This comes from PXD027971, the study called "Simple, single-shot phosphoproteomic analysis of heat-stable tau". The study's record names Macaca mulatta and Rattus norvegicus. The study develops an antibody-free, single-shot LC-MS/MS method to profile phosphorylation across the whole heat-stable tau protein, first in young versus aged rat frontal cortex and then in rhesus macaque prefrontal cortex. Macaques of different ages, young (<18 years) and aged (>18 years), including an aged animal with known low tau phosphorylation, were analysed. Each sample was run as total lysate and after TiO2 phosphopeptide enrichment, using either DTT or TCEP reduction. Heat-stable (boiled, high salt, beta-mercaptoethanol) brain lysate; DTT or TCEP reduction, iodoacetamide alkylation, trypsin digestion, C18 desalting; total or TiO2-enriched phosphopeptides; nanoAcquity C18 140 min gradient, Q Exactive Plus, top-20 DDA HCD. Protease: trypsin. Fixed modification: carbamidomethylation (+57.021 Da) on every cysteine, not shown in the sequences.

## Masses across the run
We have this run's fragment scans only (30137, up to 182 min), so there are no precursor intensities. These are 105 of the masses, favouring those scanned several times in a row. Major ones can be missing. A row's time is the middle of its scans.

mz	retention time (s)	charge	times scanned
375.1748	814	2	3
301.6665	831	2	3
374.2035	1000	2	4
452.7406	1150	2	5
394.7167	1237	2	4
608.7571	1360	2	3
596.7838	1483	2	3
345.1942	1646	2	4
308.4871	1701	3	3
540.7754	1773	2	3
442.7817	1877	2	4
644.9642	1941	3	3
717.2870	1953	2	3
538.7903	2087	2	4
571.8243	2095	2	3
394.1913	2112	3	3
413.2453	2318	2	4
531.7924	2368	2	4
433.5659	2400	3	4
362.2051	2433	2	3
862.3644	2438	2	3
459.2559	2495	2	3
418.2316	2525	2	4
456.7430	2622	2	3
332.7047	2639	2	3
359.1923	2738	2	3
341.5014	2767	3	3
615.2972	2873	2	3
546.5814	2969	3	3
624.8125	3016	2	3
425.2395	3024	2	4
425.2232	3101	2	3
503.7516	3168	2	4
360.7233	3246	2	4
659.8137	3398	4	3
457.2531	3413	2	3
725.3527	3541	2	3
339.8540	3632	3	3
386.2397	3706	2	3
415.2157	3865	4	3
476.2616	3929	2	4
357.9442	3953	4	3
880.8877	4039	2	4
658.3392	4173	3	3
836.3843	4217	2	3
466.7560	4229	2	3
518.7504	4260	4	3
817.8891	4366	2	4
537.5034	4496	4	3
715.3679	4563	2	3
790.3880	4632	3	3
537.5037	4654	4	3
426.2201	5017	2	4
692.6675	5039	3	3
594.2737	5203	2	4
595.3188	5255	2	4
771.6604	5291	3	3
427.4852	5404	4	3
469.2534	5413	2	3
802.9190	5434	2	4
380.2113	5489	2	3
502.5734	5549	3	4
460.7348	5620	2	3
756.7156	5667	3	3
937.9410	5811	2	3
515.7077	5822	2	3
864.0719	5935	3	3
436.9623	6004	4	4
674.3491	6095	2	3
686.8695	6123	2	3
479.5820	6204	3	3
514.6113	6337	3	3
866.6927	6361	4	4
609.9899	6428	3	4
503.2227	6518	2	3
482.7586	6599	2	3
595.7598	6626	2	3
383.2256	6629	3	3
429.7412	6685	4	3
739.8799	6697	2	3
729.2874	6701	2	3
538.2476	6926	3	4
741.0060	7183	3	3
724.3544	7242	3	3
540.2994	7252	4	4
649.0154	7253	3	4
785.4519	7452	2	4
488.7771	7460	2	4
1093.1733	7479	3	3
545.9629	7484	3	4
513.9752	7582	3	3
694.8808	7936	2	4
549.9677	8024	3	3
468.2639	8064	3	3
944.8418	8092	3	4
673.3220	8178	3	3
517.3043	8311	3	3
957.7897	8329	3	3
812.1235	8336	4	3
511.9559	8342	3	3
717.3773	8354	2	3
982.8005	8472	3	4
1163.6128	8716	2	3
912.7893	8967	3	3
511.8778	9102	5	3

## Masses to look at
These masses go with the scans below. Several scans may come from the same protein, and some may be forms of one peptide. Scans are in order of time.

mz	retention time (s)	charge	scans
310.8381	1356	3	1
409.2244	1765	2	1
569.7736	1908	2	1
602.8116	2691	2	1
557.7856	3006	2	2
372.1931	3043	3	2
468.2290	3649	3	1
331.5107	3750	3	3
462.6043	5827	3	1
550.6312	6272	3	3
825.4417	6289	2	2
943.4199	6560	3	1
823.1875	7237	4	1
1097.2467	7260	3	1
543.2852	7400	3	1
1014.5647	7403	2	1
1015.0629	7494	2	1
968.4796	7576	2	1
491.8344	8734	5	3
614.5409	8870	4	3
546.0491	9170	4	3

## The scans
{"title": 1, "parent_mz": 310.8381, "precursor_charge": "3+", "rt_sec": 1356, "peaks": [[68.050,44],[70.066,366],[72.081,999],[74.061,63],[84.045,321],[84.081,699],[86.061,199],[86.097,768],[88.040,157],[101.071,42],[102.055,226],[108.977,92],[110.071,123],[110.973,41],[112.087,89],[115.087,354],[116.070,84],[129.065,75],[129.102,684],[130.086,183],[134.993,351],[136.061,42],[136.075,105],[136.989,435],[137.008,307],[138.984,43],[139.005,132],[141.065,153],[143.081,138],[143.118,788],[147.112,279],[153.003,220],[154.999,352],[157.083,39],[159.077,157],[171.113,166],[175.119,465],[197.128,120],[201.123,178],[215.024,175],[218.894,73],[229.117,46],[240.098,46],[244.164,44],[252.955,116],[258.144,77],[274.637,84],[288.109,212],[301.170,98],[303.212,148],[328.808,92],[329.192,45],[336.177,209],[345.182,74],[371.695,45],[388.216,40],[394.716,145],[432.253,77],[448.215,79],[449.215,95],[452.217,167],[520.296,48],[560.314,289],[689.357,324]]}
Matched peaks:
- 72.081: imm V
- 84.045: imm E-H2O
- 84.081: imm K-NH3
- 101.071: imm Q
- 102.055: imm E
- 112.087: imm R-NH3
- 115.087: a2
- 143.081: b2
- 175.119: y1
- 303.212: y2
- 336.177: y5-H2O^2
- 345.182: y5^2
- 394.716: y6^2
- 432.253: y3
- 560.314: y4
- 689.357: y5
Possible identities: {"AAVEQEKR": 0.99}
Source protein: Early endosome antigen 1 (EEA1, A0A5F7ZEM7)

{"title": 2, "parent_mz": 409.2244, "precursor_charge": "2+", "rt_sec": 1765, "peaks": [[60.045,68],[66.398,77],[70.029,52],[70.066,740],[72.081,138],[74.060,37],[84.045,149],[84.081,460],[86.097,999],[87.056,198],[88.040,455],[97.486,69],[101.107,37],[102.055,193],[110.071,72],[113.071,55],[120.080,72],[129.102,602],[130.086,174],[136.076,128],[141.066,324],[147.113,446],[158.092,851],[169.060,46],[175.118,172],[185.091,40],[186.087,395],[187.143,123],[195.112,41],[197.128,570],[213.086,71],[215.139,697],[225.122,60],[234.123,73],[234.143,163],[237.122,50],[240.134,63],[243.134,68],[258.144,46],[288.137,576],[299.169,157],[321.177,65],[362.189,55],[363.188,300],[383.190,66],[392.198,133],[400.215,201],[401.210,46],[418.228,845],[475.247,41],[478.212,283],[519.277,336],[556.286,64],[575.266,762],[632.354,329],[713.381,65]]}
Matched peaks:
- 60.045: imm S
- 70.066: imm P
- 74.060: imm T
- 84.081: imm K-NH3
- 86.097: imm L/I
- 87.056: a1
- 101.107: imm K
- 129.102: y1-H2O
- 130.086: y1-NH3
- 147.113: y1
- 158.092: a2
- 169.060: b2-NH3
- 185.091: internal-PS
- 186.087: b2
- 187.143: internal-LT-CO
- 197.128: internal-LT-H2O
- 215.139: internal-LT
- 234.143: y2
- 299.169: b3
- 321.177: y3
- 383.190: b4-NH3
- 400.215: b4
- 401.210: y4-NH3
- 418.228: y4
- 519.277: y5
- 632.354: y6
Possible identities: {"NALTPSSK": 0.99}
Source protein: Early endosome antigen 1 (EEA1, A0A5F7ZEM7)

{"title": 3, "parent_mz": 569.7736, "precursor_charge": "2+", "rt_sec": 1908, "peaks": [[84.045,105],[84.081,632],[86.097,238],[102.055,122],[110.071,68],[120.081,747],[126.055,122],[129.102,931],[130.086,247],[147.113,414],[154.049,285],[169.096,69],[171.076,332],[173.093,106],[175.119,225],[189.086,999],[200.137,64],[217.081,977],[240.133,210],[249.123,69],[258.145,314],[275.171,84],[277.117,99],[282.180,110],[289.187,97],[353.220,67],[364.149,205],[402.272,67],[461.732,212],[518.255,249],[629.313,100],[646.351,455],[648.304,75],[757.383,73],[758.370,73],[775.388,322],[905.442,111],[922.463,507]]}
Matched peaks:
- 84.045: imm E-H2O
- 84.081: imm K-NH3
- 102.055: imm E
- 120.081: imm F
- 129.102: y1-H2O
- 130.086: y1-NH3
- 147.113: y1
- 189.086: a2
- 217.081: b2
- 249.123: internal-EF-CO
- 258.145: y2-NH3
- 275.171: y2
- 277.117: internal-EF
- 364.149: b3
- 461.732: y7^2
- 518.255: y4
- 646.351: y5
- 757.383: y6-H2O
- 758.370: y6-NH3
- 775.388: y6
- 905.442: y7-NH3
- 922.463: y7
Possible identities: {"SEFEKENQK": 0.99}
Source protein: Early endosome antigen 1 (EEA1, A0A5F7ZEM7)

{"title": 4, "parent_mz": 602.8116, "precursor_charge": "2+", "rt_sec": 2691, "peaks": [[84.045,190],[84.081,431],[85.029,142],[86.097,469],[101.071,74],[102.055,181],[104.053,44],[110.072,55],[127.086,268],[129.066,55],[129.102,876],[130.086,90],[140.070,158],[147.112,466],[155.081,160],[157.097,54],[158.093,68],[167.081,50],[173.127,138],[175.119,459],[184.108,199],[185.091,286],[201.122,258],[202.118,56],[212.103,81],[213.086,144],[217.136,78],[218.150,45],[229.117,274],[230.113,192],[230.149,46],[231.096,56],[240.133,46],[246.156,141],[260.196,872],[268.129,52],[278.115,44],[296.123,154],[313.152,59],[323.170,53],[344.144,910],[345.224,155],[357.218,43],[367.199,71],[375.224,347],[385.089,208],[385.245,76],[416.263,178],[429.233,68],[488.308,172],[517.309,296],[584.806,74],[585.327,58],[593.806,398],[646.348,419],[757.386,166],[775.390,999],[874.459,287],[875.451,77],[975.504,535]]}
Matched peaks:
- 84.045: imm E-H2O
- 101.071: a1
- 102.055: imm E
- 158.093: y1-NH3
- 175.119: y1
- 202.118: a2
- 212.103: b2-H2O
- 213.086: b2-NH3
- 230.113: b2
- 246.156: y2
- 313.152: b3-H2O
- 345.224: y3
- 416.263: y4
- 517.309: y5
- 593.806: parent-H2O^2
- 646.348: y6
- 757.386: y7-H2O
- 775.390: y7
- 874.459: y8
- 975.504: y9
Possible identities: {"QTTVEETAVAR": 0.99}
Source protein: Ankyrin-3 (EGK_19834, G7N2F0)

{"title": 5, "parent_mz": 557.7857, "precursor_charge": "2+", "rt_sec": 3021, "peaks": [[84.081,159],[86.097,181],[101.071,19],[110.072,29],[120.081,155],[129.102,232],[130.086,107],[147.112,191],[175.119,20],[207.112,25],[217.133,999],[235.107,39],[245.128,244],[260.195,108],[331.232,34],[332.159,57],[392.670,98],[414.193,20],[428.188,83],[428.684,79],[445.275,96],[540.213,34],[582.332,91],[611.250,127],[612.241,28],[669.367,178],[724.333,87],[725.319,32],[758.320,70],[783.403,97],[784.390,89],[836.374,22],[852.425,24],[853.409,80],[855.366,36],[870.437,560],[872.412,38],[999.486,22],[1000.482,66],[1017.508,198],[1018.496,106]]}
Matched peaks:
- 84.081: imm K-NH3
- 86.097: imm L/I
- 110.072: imm H
- 120.081: imm F
- 129.102: y1-H2O
- 130.086: y1-NH3
- 147.112: y1
- 207.112: internal-FS-CO
- 217.133: a2
- 235.107: internal-FS
- 245.128: b2
- 260.195: y2
- 331.232: y3
- 332.159: b3
- 392.670: b7^2
- 428.188: b8^2
- 445.275: y4
- 582.332: y5
- 669.367: y6
- 783.403: y7
- 852.425: y8-H2O
- 853.409: y8-NH3
- 855.366: b8
- 870.437: y8
- 999.486: y9-H2O
- 1000.482: y9-NH3
- 1017.508: y9
Possible identities: {"PFSNSHNALK": 0.99}
Source protein: Creatine kinase B-type (CKB, A0A1D5RHN0)

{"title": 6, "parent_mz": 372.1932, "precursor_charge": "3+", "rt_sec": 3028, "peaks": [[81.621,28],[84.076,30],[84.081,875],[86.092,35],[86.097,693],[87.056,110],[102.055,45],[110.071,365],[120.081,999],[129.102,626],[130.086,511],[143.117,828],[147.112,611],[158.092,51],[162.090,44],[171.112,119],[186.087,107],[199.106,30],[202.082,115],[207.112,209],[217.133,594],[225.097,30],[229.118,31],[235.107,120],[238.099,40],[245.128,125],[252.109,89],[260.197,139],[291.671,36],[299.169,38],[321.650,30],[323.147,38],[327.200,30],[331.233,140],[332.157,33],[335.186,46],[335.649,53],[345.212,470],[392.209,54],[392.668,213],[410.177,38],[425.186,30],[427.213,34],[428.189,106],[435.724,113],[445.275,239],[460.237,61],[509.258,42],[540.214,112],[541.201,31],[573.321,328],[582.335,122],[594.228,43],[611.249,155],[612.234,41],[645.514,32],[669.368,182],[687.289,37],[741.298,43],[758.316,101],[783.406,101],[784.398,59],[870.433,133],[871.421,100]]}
Same neutral mass as scan 5, in a different charge state and at about the same time. Shared peaks include that scan's y1, y2, y3, y4, y5, y6, y7 and y8.
Matched peaks:
- 84.081: imm K-NH3
- 86.097: imm L/I
- 87.056: imm N
- 110.071: imm H
- 120.081: imm F
- 129.102: y1-H2O
- 130.086: y1-NH3
- 147.112: y1
- 158.092: internal-NA-CO
- 186.087: internal-NA
- 202.082: internal-SN
- 207.112: internal-FS-CO
- 217.133: a2
- 225.097: internal-SH
- 235.107: internal-FS
- 245.128: b2
- 252.109: internal-HN
- 260.197: y2
- 291.671: y5^2
- 299.169: internal-NAL
- 323.147: internal-HNA
- 331.233: y3
- 332.157: b3
- 335.186: y6^2
- 335.649: b6^2
- 392.209: y7^2
- 392.668: b7^2
- 410.177: internal-SHNA
- 427.213: y8-NH3^2
- 428.189: b8^2
- 435.724: y8^2
- 445.275: y4
- 509.258: y9^2
- 582.335: y5
- 669.368: y6
- 783.406: y7
- 870.433: y8
Possible identities: {"PFSNSHNALK": 0.99}
Source protein: Creatine kinase B-type (CKB, A0A1D5RHN0)

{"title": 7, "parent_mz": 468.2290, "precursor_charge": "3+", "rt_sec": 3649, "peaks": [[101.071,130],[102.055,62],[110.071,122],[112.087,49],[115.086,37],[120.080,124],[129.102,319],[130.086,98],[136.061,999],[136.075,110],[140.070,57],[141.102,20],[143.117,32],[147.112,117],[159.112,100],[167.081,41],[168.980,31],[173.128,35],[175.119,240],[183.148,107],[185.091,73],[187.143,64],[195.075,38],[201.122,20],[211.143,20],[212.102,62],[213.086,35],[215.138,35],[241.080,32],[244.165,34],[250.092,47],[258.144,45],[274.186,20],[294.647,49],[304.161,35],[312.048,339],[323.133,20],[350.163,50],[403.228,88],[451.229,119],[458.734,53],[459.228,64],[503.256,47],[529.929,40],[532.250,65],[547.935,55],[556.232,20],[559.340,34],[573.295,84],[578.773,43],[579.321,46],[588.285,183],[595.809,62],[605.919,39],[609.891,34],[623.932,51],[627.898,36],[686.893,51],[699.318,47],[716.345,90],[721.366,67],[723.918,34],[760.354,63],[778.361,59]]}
Matched peaks:
- 101.071: a1
- 102.055: imm E
- 110.071: imm H
- 112.087: imm R-NH3
- 120.080: imm F
- 175.119: y1
- 212.102: b2-H2O
- 213.086: b2-NH3
- 294.647: y4^2
- 304.161: y2
- 350.163: y5-NH3^2
- 451.229: y3
- 458.734: y7^2
- 556.232: b5-H2O
- 578.773: y9-NH3^2
- 588.285: y4
- 699.318: y5-NH3
- 716.345: y5
Possible identities: {"QTQESIQHFER": 0.99}
Source protein: Putative monooxygenase p33MONOX (KIAA1191, A0A1D5QAK4)

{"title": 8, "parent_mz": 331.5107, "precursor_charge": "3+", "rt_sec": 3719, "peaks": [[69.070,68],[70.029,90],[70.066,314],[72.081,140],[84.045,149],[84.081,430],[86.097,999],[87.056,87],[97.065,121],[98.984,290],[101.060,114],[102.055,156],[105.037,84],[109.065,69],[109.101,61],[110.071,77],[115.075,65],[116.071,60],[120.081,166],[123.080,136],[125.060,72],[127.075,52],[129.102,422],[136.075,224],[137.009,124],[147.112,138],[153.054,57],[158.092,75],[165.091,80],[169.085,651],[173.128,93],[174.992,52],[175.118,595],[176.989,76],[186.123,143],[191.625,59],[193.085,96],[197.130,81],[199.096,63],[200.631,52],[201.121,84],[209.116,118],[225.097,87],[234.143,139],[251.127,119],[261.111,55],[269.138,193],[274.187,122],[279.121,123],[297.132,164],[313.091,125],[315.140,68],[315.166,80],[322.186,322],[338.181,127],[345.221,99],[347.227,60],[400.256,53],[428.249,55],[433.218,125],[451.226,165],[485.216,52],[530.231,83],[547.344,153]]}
Matched peaks:
- 84.045: imm E-H2O
- 84.081: imm K-NH3
- 86.097: imm L/I
- 87.056: imm N
- 102.055: imm E
- 120.081: imm F
- 158.092: y1-NH3
- 175.118: y1
- 186.123: b2
- 315.166: b3
- 322.186: y2
- 400.256: a4
- 428.249: b4
- 433.218: y3-H2O
- 451.226: y3
Possible identities: {"GKELNEFR": 0.99}
Source protein: Prefoldin subunit 2 (PFDN2, F6V169)

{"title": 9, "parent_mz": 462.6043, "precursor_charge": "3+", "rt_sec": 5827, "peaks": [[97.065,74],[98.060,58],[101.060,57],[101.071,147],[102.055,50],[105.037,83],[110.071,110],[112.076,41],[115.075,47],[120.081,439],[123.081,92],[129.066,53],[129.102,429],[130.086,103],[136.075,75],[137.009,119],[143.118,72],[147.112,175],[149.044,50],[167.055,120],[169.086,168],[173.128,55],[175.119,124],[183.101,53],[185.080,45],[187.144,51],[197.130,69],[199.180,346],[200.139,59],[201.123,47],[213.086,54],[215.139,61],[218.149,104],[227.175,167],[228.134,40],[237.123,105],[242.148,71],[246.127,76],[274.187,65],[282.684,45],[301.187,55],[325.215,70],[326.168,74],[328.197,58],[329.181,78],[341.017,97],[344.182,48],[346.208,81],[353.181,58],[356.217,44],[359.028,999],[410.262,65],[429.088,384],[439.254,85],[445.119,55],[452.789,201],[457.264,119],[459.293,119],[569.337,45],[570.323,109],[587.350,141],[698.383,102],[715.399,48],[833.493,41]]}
Matched peaks:
- 101.071: imm Q
- 102.055: imm E
- 129.102: y1-H2O
- 130.086: y1-NH3
- 147.112: y1
- 199.180: a2
- 200.139: y2-H2O
- 201.123: y2-NH3
- 218.149: y2
- 227.175: b2
- 326.168: internal-IET-H2O
- 328.197: y3-H2O
- 329.181: y3-NH3
- 344.182: internal-IET
- 346.208: y3
- 356.217: b3
- 439.254: b4-H2O
- 457.264: b4
- 459.293: y4
- 570.323: y5-NH3
- 587.350: y5
- 698.383: y6-NH3
Possible identities: {"IIETLTQQLQAK": 0.99}
Source protein: Prefoldin subunit 2 (PFDN2, F6V169)

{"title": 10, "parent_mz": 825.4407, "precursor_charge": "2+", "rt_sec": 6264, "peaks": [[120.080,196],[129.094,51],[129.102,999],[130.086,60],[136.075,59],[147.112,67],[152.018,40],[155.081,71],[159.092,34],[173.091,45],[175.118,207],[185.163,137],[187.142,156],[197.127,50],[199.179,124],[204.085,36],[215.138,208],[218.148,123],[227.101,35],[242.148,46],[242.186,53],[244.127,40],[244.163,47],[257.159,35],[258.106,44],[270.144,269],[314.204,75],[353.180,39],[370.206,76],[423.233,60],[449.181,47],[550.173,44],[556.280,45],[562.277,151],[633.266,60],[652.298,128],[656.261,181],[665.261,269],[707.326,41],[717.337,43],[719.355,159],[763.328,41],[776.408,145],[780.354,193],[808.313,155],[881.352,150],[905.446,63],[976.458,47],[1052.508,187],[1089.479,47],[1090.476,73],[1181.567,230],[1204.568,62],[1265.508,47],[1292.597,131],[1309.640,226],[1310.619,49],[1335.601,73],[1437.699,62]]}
Matched peaks:
- 120.080: imm F
- 129.102: y1-H2O
- 130.086: y1-NH3
- 147.112: y1
- 185.163: a2
- 218.148: y2
- 562.277: y5
- 719.355: y12^2
- 776.408: y7
- 905.446: y8
- 1052.508: y9
- 1181.567: y10
- 1292.597: y11-NH3
- 1309.640: y11
- 1437.699: y12
Possible identities: {"VLKQEFETLSQEAK": 0.99}
Source protein: Early endosome antigen 1 (EEA1, A0A5F7ZEM7)

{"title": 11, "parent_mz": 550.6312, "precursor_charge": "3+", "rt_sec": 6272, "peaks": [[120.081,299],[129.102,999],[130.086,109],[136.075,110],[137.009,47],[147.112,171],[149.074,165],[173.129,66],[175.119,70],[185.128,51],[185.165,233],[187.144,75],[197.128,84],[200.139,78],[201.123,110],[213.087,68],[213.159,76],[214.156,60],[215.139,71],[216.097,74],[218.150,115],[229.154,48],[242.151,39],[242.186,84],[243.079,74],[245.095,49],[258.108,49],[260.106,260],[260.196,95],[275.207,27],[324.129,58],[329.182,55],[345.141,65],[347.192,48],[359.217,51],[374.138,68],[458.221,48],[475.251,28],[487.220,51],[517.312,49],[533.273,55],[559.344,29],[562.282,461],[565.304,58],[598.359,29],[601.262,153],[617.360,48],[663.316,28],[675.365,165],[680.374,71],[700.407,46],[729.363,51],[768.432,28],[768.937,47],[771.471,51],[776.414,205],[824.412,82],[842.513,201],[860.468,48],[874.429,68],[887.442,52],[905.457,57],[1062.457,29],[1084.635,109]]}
Same neutral mass as scan 10, in a different charge state and at about the same time. The peaks in common include that scan's y1, y2, y5, y7 and y8.
Matched peaks:
- 120.081: imm F
- 129.102: y1-H2O
- 130.086: y1-NH3
- 147.112: y1
- 185.165: a2
- 200.139: y2-H2O
- 201.123: y2-NH3
- 213.159: b2
- 218.150: y2
- 329.182: y3-H2O
- 345.141: internal-SQE
- 347.192: y3
- 458.221: y4-NH3
- 475.251: y4
- 533.273: internal-KQEF
- 562.282: y5
- 598.359: b5
- 675.365: y6
- 776.414: y7
- 887.442: y8-H2O
- 905.457: y8
Possible identities: {"VLKQEFETLSQEAK": 0.99}
Source protein: Early endosome antigen 1 (EEA1, A0A5F7ZEM7)

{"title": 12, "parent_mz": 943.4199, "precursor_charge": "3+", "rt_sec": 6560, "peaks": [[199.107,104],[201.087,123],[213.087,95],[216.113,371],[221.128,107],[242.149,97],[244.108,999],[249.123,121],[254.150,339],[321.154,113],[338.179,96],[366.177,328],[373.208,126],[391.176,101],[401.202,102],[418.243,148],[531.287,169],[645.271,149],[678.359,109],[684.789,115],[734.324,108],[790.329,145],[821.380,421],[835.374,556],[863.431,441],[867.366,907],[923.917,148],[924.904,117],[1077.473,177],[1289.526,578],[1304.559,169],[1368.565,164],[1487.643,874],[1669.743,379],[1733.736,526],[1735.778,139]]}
Matched peaks:
- 216.113: a2
- 221.128: internal-FT-CO
- 244.108: b2
- 249.123: internal-FT
- 366.177: internal-PGPN
- 373.208: internal-STAL
- 391.176: b3
- 418.243: y3
- 684.789: y13^2
- 790.329: y15^2
- 821.380: y8
- 835.374: y17-CH4SO^2
- 867.366: y17^2
- 923.917: y18^2
- 1368.565: y13
- 1669.743: y17-CH4SO
- 1733.736: y17
Possible identities: {"GWFTSGSSTALPGPNPSTM(ox)DSGSGDKDR": 0.90}
Source protein: Putative monooxygenase p33MONOX (KIAA1191, A0A1D5QAK4)

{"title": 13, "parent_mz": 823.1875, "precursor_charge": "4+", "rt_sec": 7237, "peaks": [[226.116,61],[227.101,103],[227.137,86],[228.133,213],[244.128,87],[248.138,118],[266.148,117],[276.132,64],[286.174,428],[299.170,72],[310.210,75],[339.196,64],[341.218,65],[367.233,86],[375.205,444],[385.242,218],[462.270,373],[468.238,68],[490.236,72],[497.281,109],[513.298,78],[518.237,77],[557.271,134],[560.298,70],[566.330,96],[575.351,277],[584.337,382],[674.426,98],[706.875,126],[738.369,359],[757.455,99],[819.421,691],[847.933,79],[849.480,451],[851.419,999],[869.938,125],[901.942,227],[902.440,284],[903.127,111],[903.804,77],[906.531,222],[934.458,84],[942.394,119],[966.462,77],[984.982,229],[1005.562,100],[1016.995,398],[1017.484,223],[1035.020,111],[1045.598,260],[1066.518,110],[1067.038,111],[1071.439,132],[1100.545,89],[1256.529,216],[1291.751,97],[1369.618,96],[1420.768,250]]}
Matched peaks:
- 226.116: internal-PGA
- 227.101: internal-PE
- 228.133: internal-VQ
- 244.128: internal-SGV
- 266.148: internal-APP
- 286.174: b3
- 299.170: internal-VQA
- 310.210: internal-PVI
- 341.218: internal-LVQ
- 367.233: b4-H2O
- 385.242: b4
- 462.270: internal-PPAPV
- 497.281: y5
- 513.298: b5
- 566.330: b6-H2O
- 575.351: internal-PPAPVI
- 584.337: b6
- 738.369: y14^2
- 819.421: y16-CH4SO^2
- 849.480: b9
- 851.419: y16^2
- 869.938: y17-CH4SO^2
- 901.942: y17^2
- 902.440: y17^2 isotope
- 934.458: y18-CH4SO^2
- 966.462: y18^2
- 984.982: y19-CH4SO^2
- 1016.995: y19^2
- 1045.598: b11
- 1066.518: y20^2
Possible identities: {"TALVQAPPAPVIVTETPEPAM(ox)TSGVYRPPGAR": 0.90}
Source protein: Protein CDV3 homolog isoform b (CDV3, F7HMA2)
Likely interfering peptide: QFLNAESAYMDPMK, 2+, precursor 822.88. Ions: b2 276.132, y3 375.205, y8 942.394, y9 1071.439, y11 1256.529

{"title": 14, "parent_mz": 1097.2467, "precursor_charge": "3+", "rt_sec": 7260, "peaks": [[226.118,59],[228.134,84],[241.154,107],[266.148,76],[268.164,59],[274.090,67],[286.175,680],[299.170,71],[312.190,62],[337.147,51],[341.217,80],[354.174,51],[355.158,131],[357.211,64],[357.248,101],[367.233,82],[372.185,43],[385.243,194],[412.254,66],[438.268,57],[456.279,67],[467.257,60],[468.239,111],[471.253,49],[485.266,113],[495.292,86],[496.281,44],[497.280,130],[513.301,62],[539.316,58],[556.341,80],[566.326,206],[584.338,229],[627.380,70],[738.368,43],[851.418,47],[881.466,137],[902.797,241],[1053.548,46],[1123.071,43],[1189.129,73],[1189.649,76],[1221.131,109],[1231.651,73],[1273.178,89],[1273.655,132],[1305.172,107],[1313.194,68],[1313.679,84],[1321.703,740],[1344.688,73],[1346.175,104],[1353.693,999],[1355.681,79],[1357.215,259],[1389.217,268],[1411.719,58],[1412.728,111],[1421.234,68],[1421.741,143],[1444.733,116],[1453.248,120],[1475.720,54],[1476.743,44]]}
The same neutral mass as scan 13, in a different charge state and at about the same time. Shared peaks include that scan's b3, b4, b5, b6, y5, y14^2 and y16^2.
Matched peaks:
- 226.118: internal-PGA
- 228.134: internal-VQ
- 266.148: internal-APP
- 268.164: b3-H2O
- 286.175: b3
- 299.170: internal-VQA
- 341.217: internal-LVQ
- 357.248: a4
- 367.233: b4-H2O
- 385.243: b4
- 412.254: internal-ALVQ
- 495.292: b5-H2O
- 496.281: b5-NH3
- 497.280: y5
- 513.301: b5
- 556.341: a6
- 566.326: b6-H2O
- 584.338: b6
- 738.368: y14^2
- 851.418: y16^2
- 1123.071: y21^2
- 1189.129: y23-CH4SO^2
- 1221.131: y23^2
- 1305.172: y25^2
- 1321.703: y26-CH4SO^2
- 1344.688: y26-H2O^2
- 1353.693: y26^2
- 1357.215: y27-CH4SO^2
- 1389.217: y27^2
- 1421.234: y28-CH4SO^2
- 1421.741: y28-CH4SO^2 isotope
- 1444.733: y28-NH3^2
- 1453.248: y28^2
- 1475.720: y14
Possible identities: {"TALVQAPPAPVIVTETPEPAM(ox)TSGVYRPPGAR": 0.90}
Source protein: Protein CDV3 homolog isoform b (CDV3, F7HMA2)

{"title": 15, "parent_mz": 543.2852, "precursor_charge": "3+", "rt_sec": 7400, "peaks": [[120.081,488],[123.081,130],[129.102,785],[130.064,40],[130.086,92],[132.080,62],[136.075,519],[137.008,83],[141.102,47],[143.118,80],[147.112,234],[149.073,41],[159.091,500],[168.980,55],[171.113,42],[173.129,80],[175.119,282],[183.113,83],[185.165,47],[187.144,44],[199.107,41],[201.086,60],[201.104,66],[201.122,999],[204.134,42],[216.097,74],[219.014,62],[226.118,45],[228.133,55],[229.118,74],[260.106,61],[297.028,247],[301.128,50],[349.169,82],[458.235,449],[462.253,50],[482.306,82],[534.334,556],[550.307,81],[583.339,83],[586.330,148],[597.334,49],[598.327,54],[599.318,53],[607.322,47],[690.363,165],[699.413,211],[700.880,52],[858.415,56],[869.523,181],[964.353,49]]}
Matched peaks:
- 159.091: imm W
- 175.119: y1
- 201.122: a2
- 229.118: b2
- 458.235: y4
- 550.307: y10^2
- 586.330: y5
- 598.327: y11-H2O^2
- 699.413: y6
- 869.523: y8
Possible identities: {"DIWNTEGILKPADR": 0.99}
Source protein: Ankyrin-3 (EGK_19834, G7N2F0)

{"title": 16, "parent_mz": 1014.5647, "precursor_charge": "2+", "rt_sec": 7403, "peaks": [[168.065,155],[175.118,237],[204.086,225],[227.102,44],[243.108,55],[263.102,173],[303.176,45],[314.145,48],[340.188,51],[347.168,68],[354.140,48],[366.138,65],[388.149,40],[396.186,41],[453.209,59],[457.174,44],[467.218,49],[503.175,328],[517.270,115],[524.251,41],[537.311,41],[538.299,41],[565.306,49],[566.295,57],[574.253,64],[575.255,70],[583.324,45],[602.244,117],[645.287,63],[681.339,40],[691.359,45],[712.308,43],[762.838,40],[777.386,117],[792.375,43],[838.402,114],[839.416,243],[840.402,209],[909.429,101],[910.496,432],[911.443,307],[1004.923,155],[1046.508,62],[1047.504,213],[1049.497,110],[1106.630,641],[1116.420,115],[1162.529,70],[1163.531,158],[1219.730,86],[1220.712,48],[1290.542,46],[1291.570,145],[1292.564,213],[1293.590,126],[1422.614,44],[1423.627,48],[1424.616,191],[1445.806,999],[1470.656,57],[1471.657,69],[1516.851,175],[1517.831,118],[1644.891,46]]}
Matched peaks:
- 175.118: y1
- 243.108: internal-NGA
- 303.176: y3
- 314.145: internal-NGAA
- 340.188: internal-PEL
- 565.306: b7-H2O
- 566.295: b7-NH3
- 583.324: b7
- 792.375: b9-NH3
- 910.496: y10
- 1106.630: y12
- 1219.730: y13
- 1445.806: y15
- 1516.851: y16
- 1644.891: y18
Possible identities: {"GIVNGAAPELPVPTGGPVVGAR": 0.90}
Source protein: Vacuolar proton pump subunit B (ATP6V1B2, F7GLJ4)

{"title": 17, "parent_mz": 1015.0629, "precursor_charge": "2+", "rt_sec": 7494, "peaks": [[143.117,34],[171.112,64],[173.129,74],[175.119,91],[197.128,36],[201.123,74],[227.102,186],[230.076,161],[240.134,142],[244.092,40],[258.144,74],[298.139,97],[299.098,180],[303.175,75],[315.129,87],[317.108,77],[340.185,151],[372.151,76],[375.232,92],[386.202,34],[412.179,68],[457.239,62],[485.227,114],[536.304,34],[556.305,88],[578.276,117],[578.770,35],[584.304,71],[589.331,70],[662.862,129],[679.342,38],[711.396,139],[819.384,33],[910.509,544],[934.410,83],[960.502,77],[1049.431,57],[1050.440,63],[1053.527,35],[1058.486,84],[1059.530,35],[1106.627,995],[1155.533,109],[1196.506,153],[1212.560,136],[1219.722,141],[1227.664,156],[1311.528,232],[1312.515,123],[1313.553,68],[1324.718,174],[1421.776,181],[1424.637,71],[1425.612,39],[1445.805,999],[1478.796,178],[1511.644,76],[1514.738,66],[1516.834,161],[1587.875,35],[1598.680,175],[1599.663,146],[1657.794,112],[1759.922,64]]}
Relative to scan 16, this peptide measures about 1.00 Da heavier. The peaks in common include that scan's y1, y3, y10, y12, y13, y15 and y16.
Matched peaks:
- 143.117: a2
- 171.112: b2
- 175.119: y1
- 240.134: internal-AAP
- 244.092: internal-N(deam)GA
- 298.139: internal-APE
- 303.175: y3
- 315.129: internal-N(deam)GAA
- 340.185: internal-PEL
- 536.304: internal-PELPV
- 556.305: a7
- 584.304: b7
- 910.509: y10
- 1106.627: y12
- 1219.722: y13
- 1445.805: y15
- 1516.834: y16
- 1587.875: y17
- 1759.922: y19
Possible identities: {"GIVN(deam)GAAPELPVPTGGPVVGAR": 0.90}
Source protein: Vacuolar proton pump subunit B (ATP6V1B2, F7GLJ4)

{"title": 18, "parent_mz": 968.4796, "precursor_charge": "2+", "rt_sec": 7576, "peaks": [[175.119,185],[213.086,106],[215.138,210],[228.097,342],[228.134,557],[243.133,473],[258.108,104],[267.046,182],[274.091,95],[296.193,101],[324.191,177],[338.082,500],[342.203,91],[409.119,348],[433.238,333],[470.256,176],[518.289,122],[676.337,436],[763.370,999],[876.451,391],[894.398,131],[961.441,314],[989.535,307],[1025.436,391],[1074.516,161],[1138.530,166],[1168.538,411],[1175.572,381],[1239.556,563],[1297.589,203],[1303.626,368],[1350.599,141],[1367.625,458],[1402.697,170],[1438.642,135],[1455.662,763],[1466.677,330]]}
Matched peaks:
- 175.119: y1
- 215.138: a2
- 243.133: b2
- 324.191: b3-H2O
- 342.203: b3
- 470.256: b4
- 518.289: y4
- 763.370: y6
- 961.441: y8-CH4SO
- 1025.436: y8
- 1074.516: y9-CH4SO
- 1138.530: y9
- 1175.572: y10-CH4SO
- 1239.556: y10
- 1303.626: y11-CH4SO
- 1350.599: y11-NH3
- 1367.625: y11
- 1402.697: y12-CH4SO
- 1466.677: y12
Possible identities: {"ELVQVQTLM(ox)DNMTLER": 0.55, "ELVQVQTLMDNM(ox)TLER": 0.45}
Localization is not certain.
Source protein: Early endosome antigen 1 (EEA1, A0A5F7ZEM7)

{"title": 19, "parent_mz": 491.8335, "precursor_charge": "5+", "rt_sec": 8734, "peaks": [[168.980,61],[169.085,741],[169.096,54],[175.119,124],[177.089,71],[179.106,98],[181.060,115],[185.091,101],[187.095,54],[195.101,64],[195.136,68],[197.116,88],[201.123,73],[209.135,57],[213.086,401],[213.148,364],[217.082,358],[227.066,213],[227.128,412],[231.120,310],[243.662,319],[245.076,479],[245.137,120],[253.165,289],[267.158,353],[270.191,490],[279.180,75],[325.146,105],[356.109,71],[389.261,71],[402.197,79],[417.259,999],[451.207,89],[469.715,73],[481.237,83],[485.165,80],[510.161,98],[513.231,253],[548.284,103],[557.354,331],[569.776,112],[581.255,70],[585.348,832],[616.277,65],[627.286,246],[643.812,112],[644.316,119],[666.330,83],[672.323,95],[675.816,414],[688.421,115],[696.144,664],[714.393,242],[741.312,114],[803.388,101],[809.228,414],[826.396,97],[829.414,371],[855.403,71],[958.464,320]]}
Matched peaks:
- 201.123: y2-NH3
- 209.135: b3^2
- 253.165: b2-NH3
- 270.191: b2
- 389.261: a3
- 417.259: b3
- 469.715: y8^2
- 513.231: y9^2
- 557.354: a5
- 569.776: y10^2
- 581.255: y15^3
- 585.348: b5
- 616.277: y5
- 627.286: y11^2
- 643.812: y12-CH4SO^2
- 644.316: y12-CH4SO^2 isotope
- 666.330: y6-CH4SO
- 675.816: y12^2
- 714.393: b6
- 803.388: y7-CH4SO
- 829.414: b7
- 958.464: b8
Possible identities: {"LRFPAEDEFPDLSAHNNHM(ox)AK": 0.45, "LRFPAEDEFPDLSSHNNHMAK": 0.25, "anything else": 0.30}
Source protein: Creatine kinase B-type (CKB, A0A1D5RHN0), if the peptide is right

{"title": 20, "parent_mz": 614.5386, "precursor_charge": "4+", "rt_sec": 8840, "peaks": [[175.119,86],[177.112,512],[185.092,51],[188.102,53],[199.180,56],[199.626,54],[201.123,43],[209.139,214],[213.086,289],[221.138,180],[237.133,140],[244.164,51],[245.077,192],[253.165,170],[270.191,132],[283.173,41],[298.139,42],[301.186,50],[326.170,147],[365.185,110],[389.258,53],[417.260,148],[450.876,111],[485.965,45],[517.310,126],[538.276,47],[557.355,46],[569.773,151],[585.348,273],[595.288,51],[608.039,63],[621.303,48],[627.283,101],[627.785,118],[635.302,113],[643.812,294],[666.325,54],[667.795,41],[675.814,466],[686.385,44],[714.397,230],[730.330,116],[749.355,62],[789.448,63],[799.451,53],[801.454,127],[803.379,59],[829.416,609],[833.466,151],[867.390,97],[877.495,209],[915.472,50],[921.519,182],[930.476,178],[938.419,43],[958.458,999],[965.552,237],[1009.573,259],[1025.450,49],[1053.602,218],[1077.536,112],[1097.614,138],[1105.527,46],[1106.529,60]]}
Matched peaks:
- 185.092: internal-PD-CO
- 201.123: y2-NH3
- 213.086: internal-PD
- 245.077: internal-ED
- 253.165: b2-NH3
- 270.191: b2
- 298.139: internal-PAE
- 301.186: y3-CH4SO
- 326.170: internal-PDL
- 365.185: y3
- 417.260: b3
- 450.876: y12^3
- 557.355: a5
- 569.773: y10^2
- 585.348: b5
- 595.288: y11-CH4SO^2
- 627.283: y11^2
- 627.785: y11^2 isotope
- 643.812: y12-CH4SO^2
- 666.325: y6-CH4SO
- 675.814: y12^2
- 714.397: b6
- 730.330: y6
- 749.355: y13^2
- 829.416: b7
- 867.390: y7
- 938.419: y8
- 958.458: b8
- 1025.450: y9
- 1077.536: a9
- 1105.527: b9
- 1106.529: b9 isotope
Possible identities: {"LRFPAEDEFPDLSAHNNHM(ox)AK": 0.75, "anything else": 0.25}
Source protein: Creatine kinase B-type (CKB, A0A1D5RHN0), if the peptide is right

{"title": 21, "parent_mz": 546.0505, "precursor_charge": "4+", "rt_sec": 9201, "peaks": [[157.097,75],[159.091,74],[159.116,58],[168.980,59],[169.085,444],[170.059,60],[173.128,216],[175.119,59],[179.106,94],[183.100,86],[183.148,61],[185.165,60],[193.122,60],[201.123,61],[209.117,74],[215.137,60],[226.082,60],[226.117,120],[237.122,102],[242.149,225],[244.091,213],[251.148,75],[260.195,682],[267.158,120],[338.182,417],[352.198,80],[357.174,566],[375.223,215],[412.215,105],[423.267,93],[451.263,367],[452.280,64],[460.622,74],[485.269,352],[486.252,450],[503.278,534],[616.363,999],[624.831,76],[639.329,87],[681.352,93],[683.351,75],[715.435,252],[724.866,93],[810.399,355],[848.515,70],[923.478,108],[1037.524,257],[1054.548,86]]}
Matched peaks:
- 173.128: a2
- 201.123: b2
- 215.137: internal-LT
- 242.149: internal-IQ
- 244.091: internal-QD
- 251.148: internal-HL
- 260.195: y2
- 338.182: b3
- 352.198: internal-THL
- 357.174: internal-ELN
- 375.223: y3
- 423.267: a4
- 451.263: b4
- 485.269: y4-H2O
- 486.252: y4-NH3
- 503.278: y4
- 616.363: y5
- 639.329: b11-NH3^2
- 681.352: b6
- 683.351: b12^2
- 715.435: y6
- 724.866: b13-H2O^2
- 810.399: b7
- 923.478: b8
- 1037.524: b9
Possible identities: {"VTHLTEELNKEATVIQDLK": 0.99}
Source protein: Early endosome antigen 1 (EEA1, A0A5F7ZEM7)

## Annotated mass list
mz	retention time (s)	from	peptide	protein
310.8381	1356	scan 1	AAVEQEKR	EEA1
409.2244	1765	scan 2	NALTPSSK	EEA1
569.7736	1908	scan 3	SEFEKENQK	EEA1
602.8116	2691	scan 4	QTTVEETAVAR	Ankyrin-3 (G7N2F0)
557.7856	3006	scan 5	PFSNSHNALK	CKB
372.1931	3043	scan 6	PFSNSHNALK	CKB
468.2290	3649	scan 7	QTQESIQHFER	Putative monooxygenase p33MONOX (A0A1D5QAK4)
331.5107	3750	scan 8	GKELNEFR	PFDN2
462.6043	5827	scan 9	IIETLTQQLQAK	PFDN2
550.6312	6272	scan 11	VLKQEFETLSQEAK	EEA1
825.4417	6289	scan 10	VLKQEFETLSQEAK	EEA1
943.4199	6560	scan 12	GWFTSGSSTALPGPNPSTM(ox)DSGSGDKDR	Putative monooxygenase p33MONOX (A0A1D5QAK4)
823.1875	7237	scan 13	TALVQAPPAPVIVTETPEPAM(ox)TSGVYRPPGAR	CDV3
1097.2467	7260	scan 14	TALVQAPPAPVIVTETPEPAM(ox)TSGVYRPPGAR	CDV3
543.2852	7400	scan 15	DIWNTEGILKPADR	Ankyrin-3 (G7N2F0)
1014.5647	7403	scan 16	GIVNGAAPELPVPTGGPVVGAR	ATP6V1B2
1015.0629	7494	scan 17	GIVN(deam)GAAPELPVPTGGPVVGAR	ATP6V1B2
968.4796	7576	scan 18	ELVQVQTLM(ox)DNMTLER (site uncertain)	EEA1
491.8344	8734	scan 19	LRFPAEDEFPDLSAHNNHM(ox)AK (only a guess)	CKB, if the peptide is right
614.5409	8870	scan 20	LRFPAEDEFPDLSAHNNHM(ox)AK (uncertain)	CKB, if the peptide is right
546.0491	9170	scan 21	VTHLTEELNKEATVIQDLK	EEA1

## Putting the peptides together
- Scans 1, 2, 3, 10, 11, 18 and 21: 6 peptides of Early endosome antigen 1 (EEA1, A0A5F7ZEM7). These scans cover residues 235-253, 271-286, 853-866, 916-924, 1226-1233 and 1431-1438 of its 1453 residues.
- Scans 4 and 15: 2 peptides of Ankyrin-3 (EGK_19834, G7N2F0). These scans cover residues 3220-3230 and 3444-3457 of its 4376 residues.
- Scans 7 and 12: 2 peptides of Putative monooxygenase p33MONOX (KIAA1191, A0A1D5QAK4). These scans cover residues 113-123 and 190-217 of its 305 residues.
- Scans 8 and 9: 2 peptides of Prefoldin subunit 2 (PFDN2, F6V169). These scans cover residues 100-119 of its 154 residues.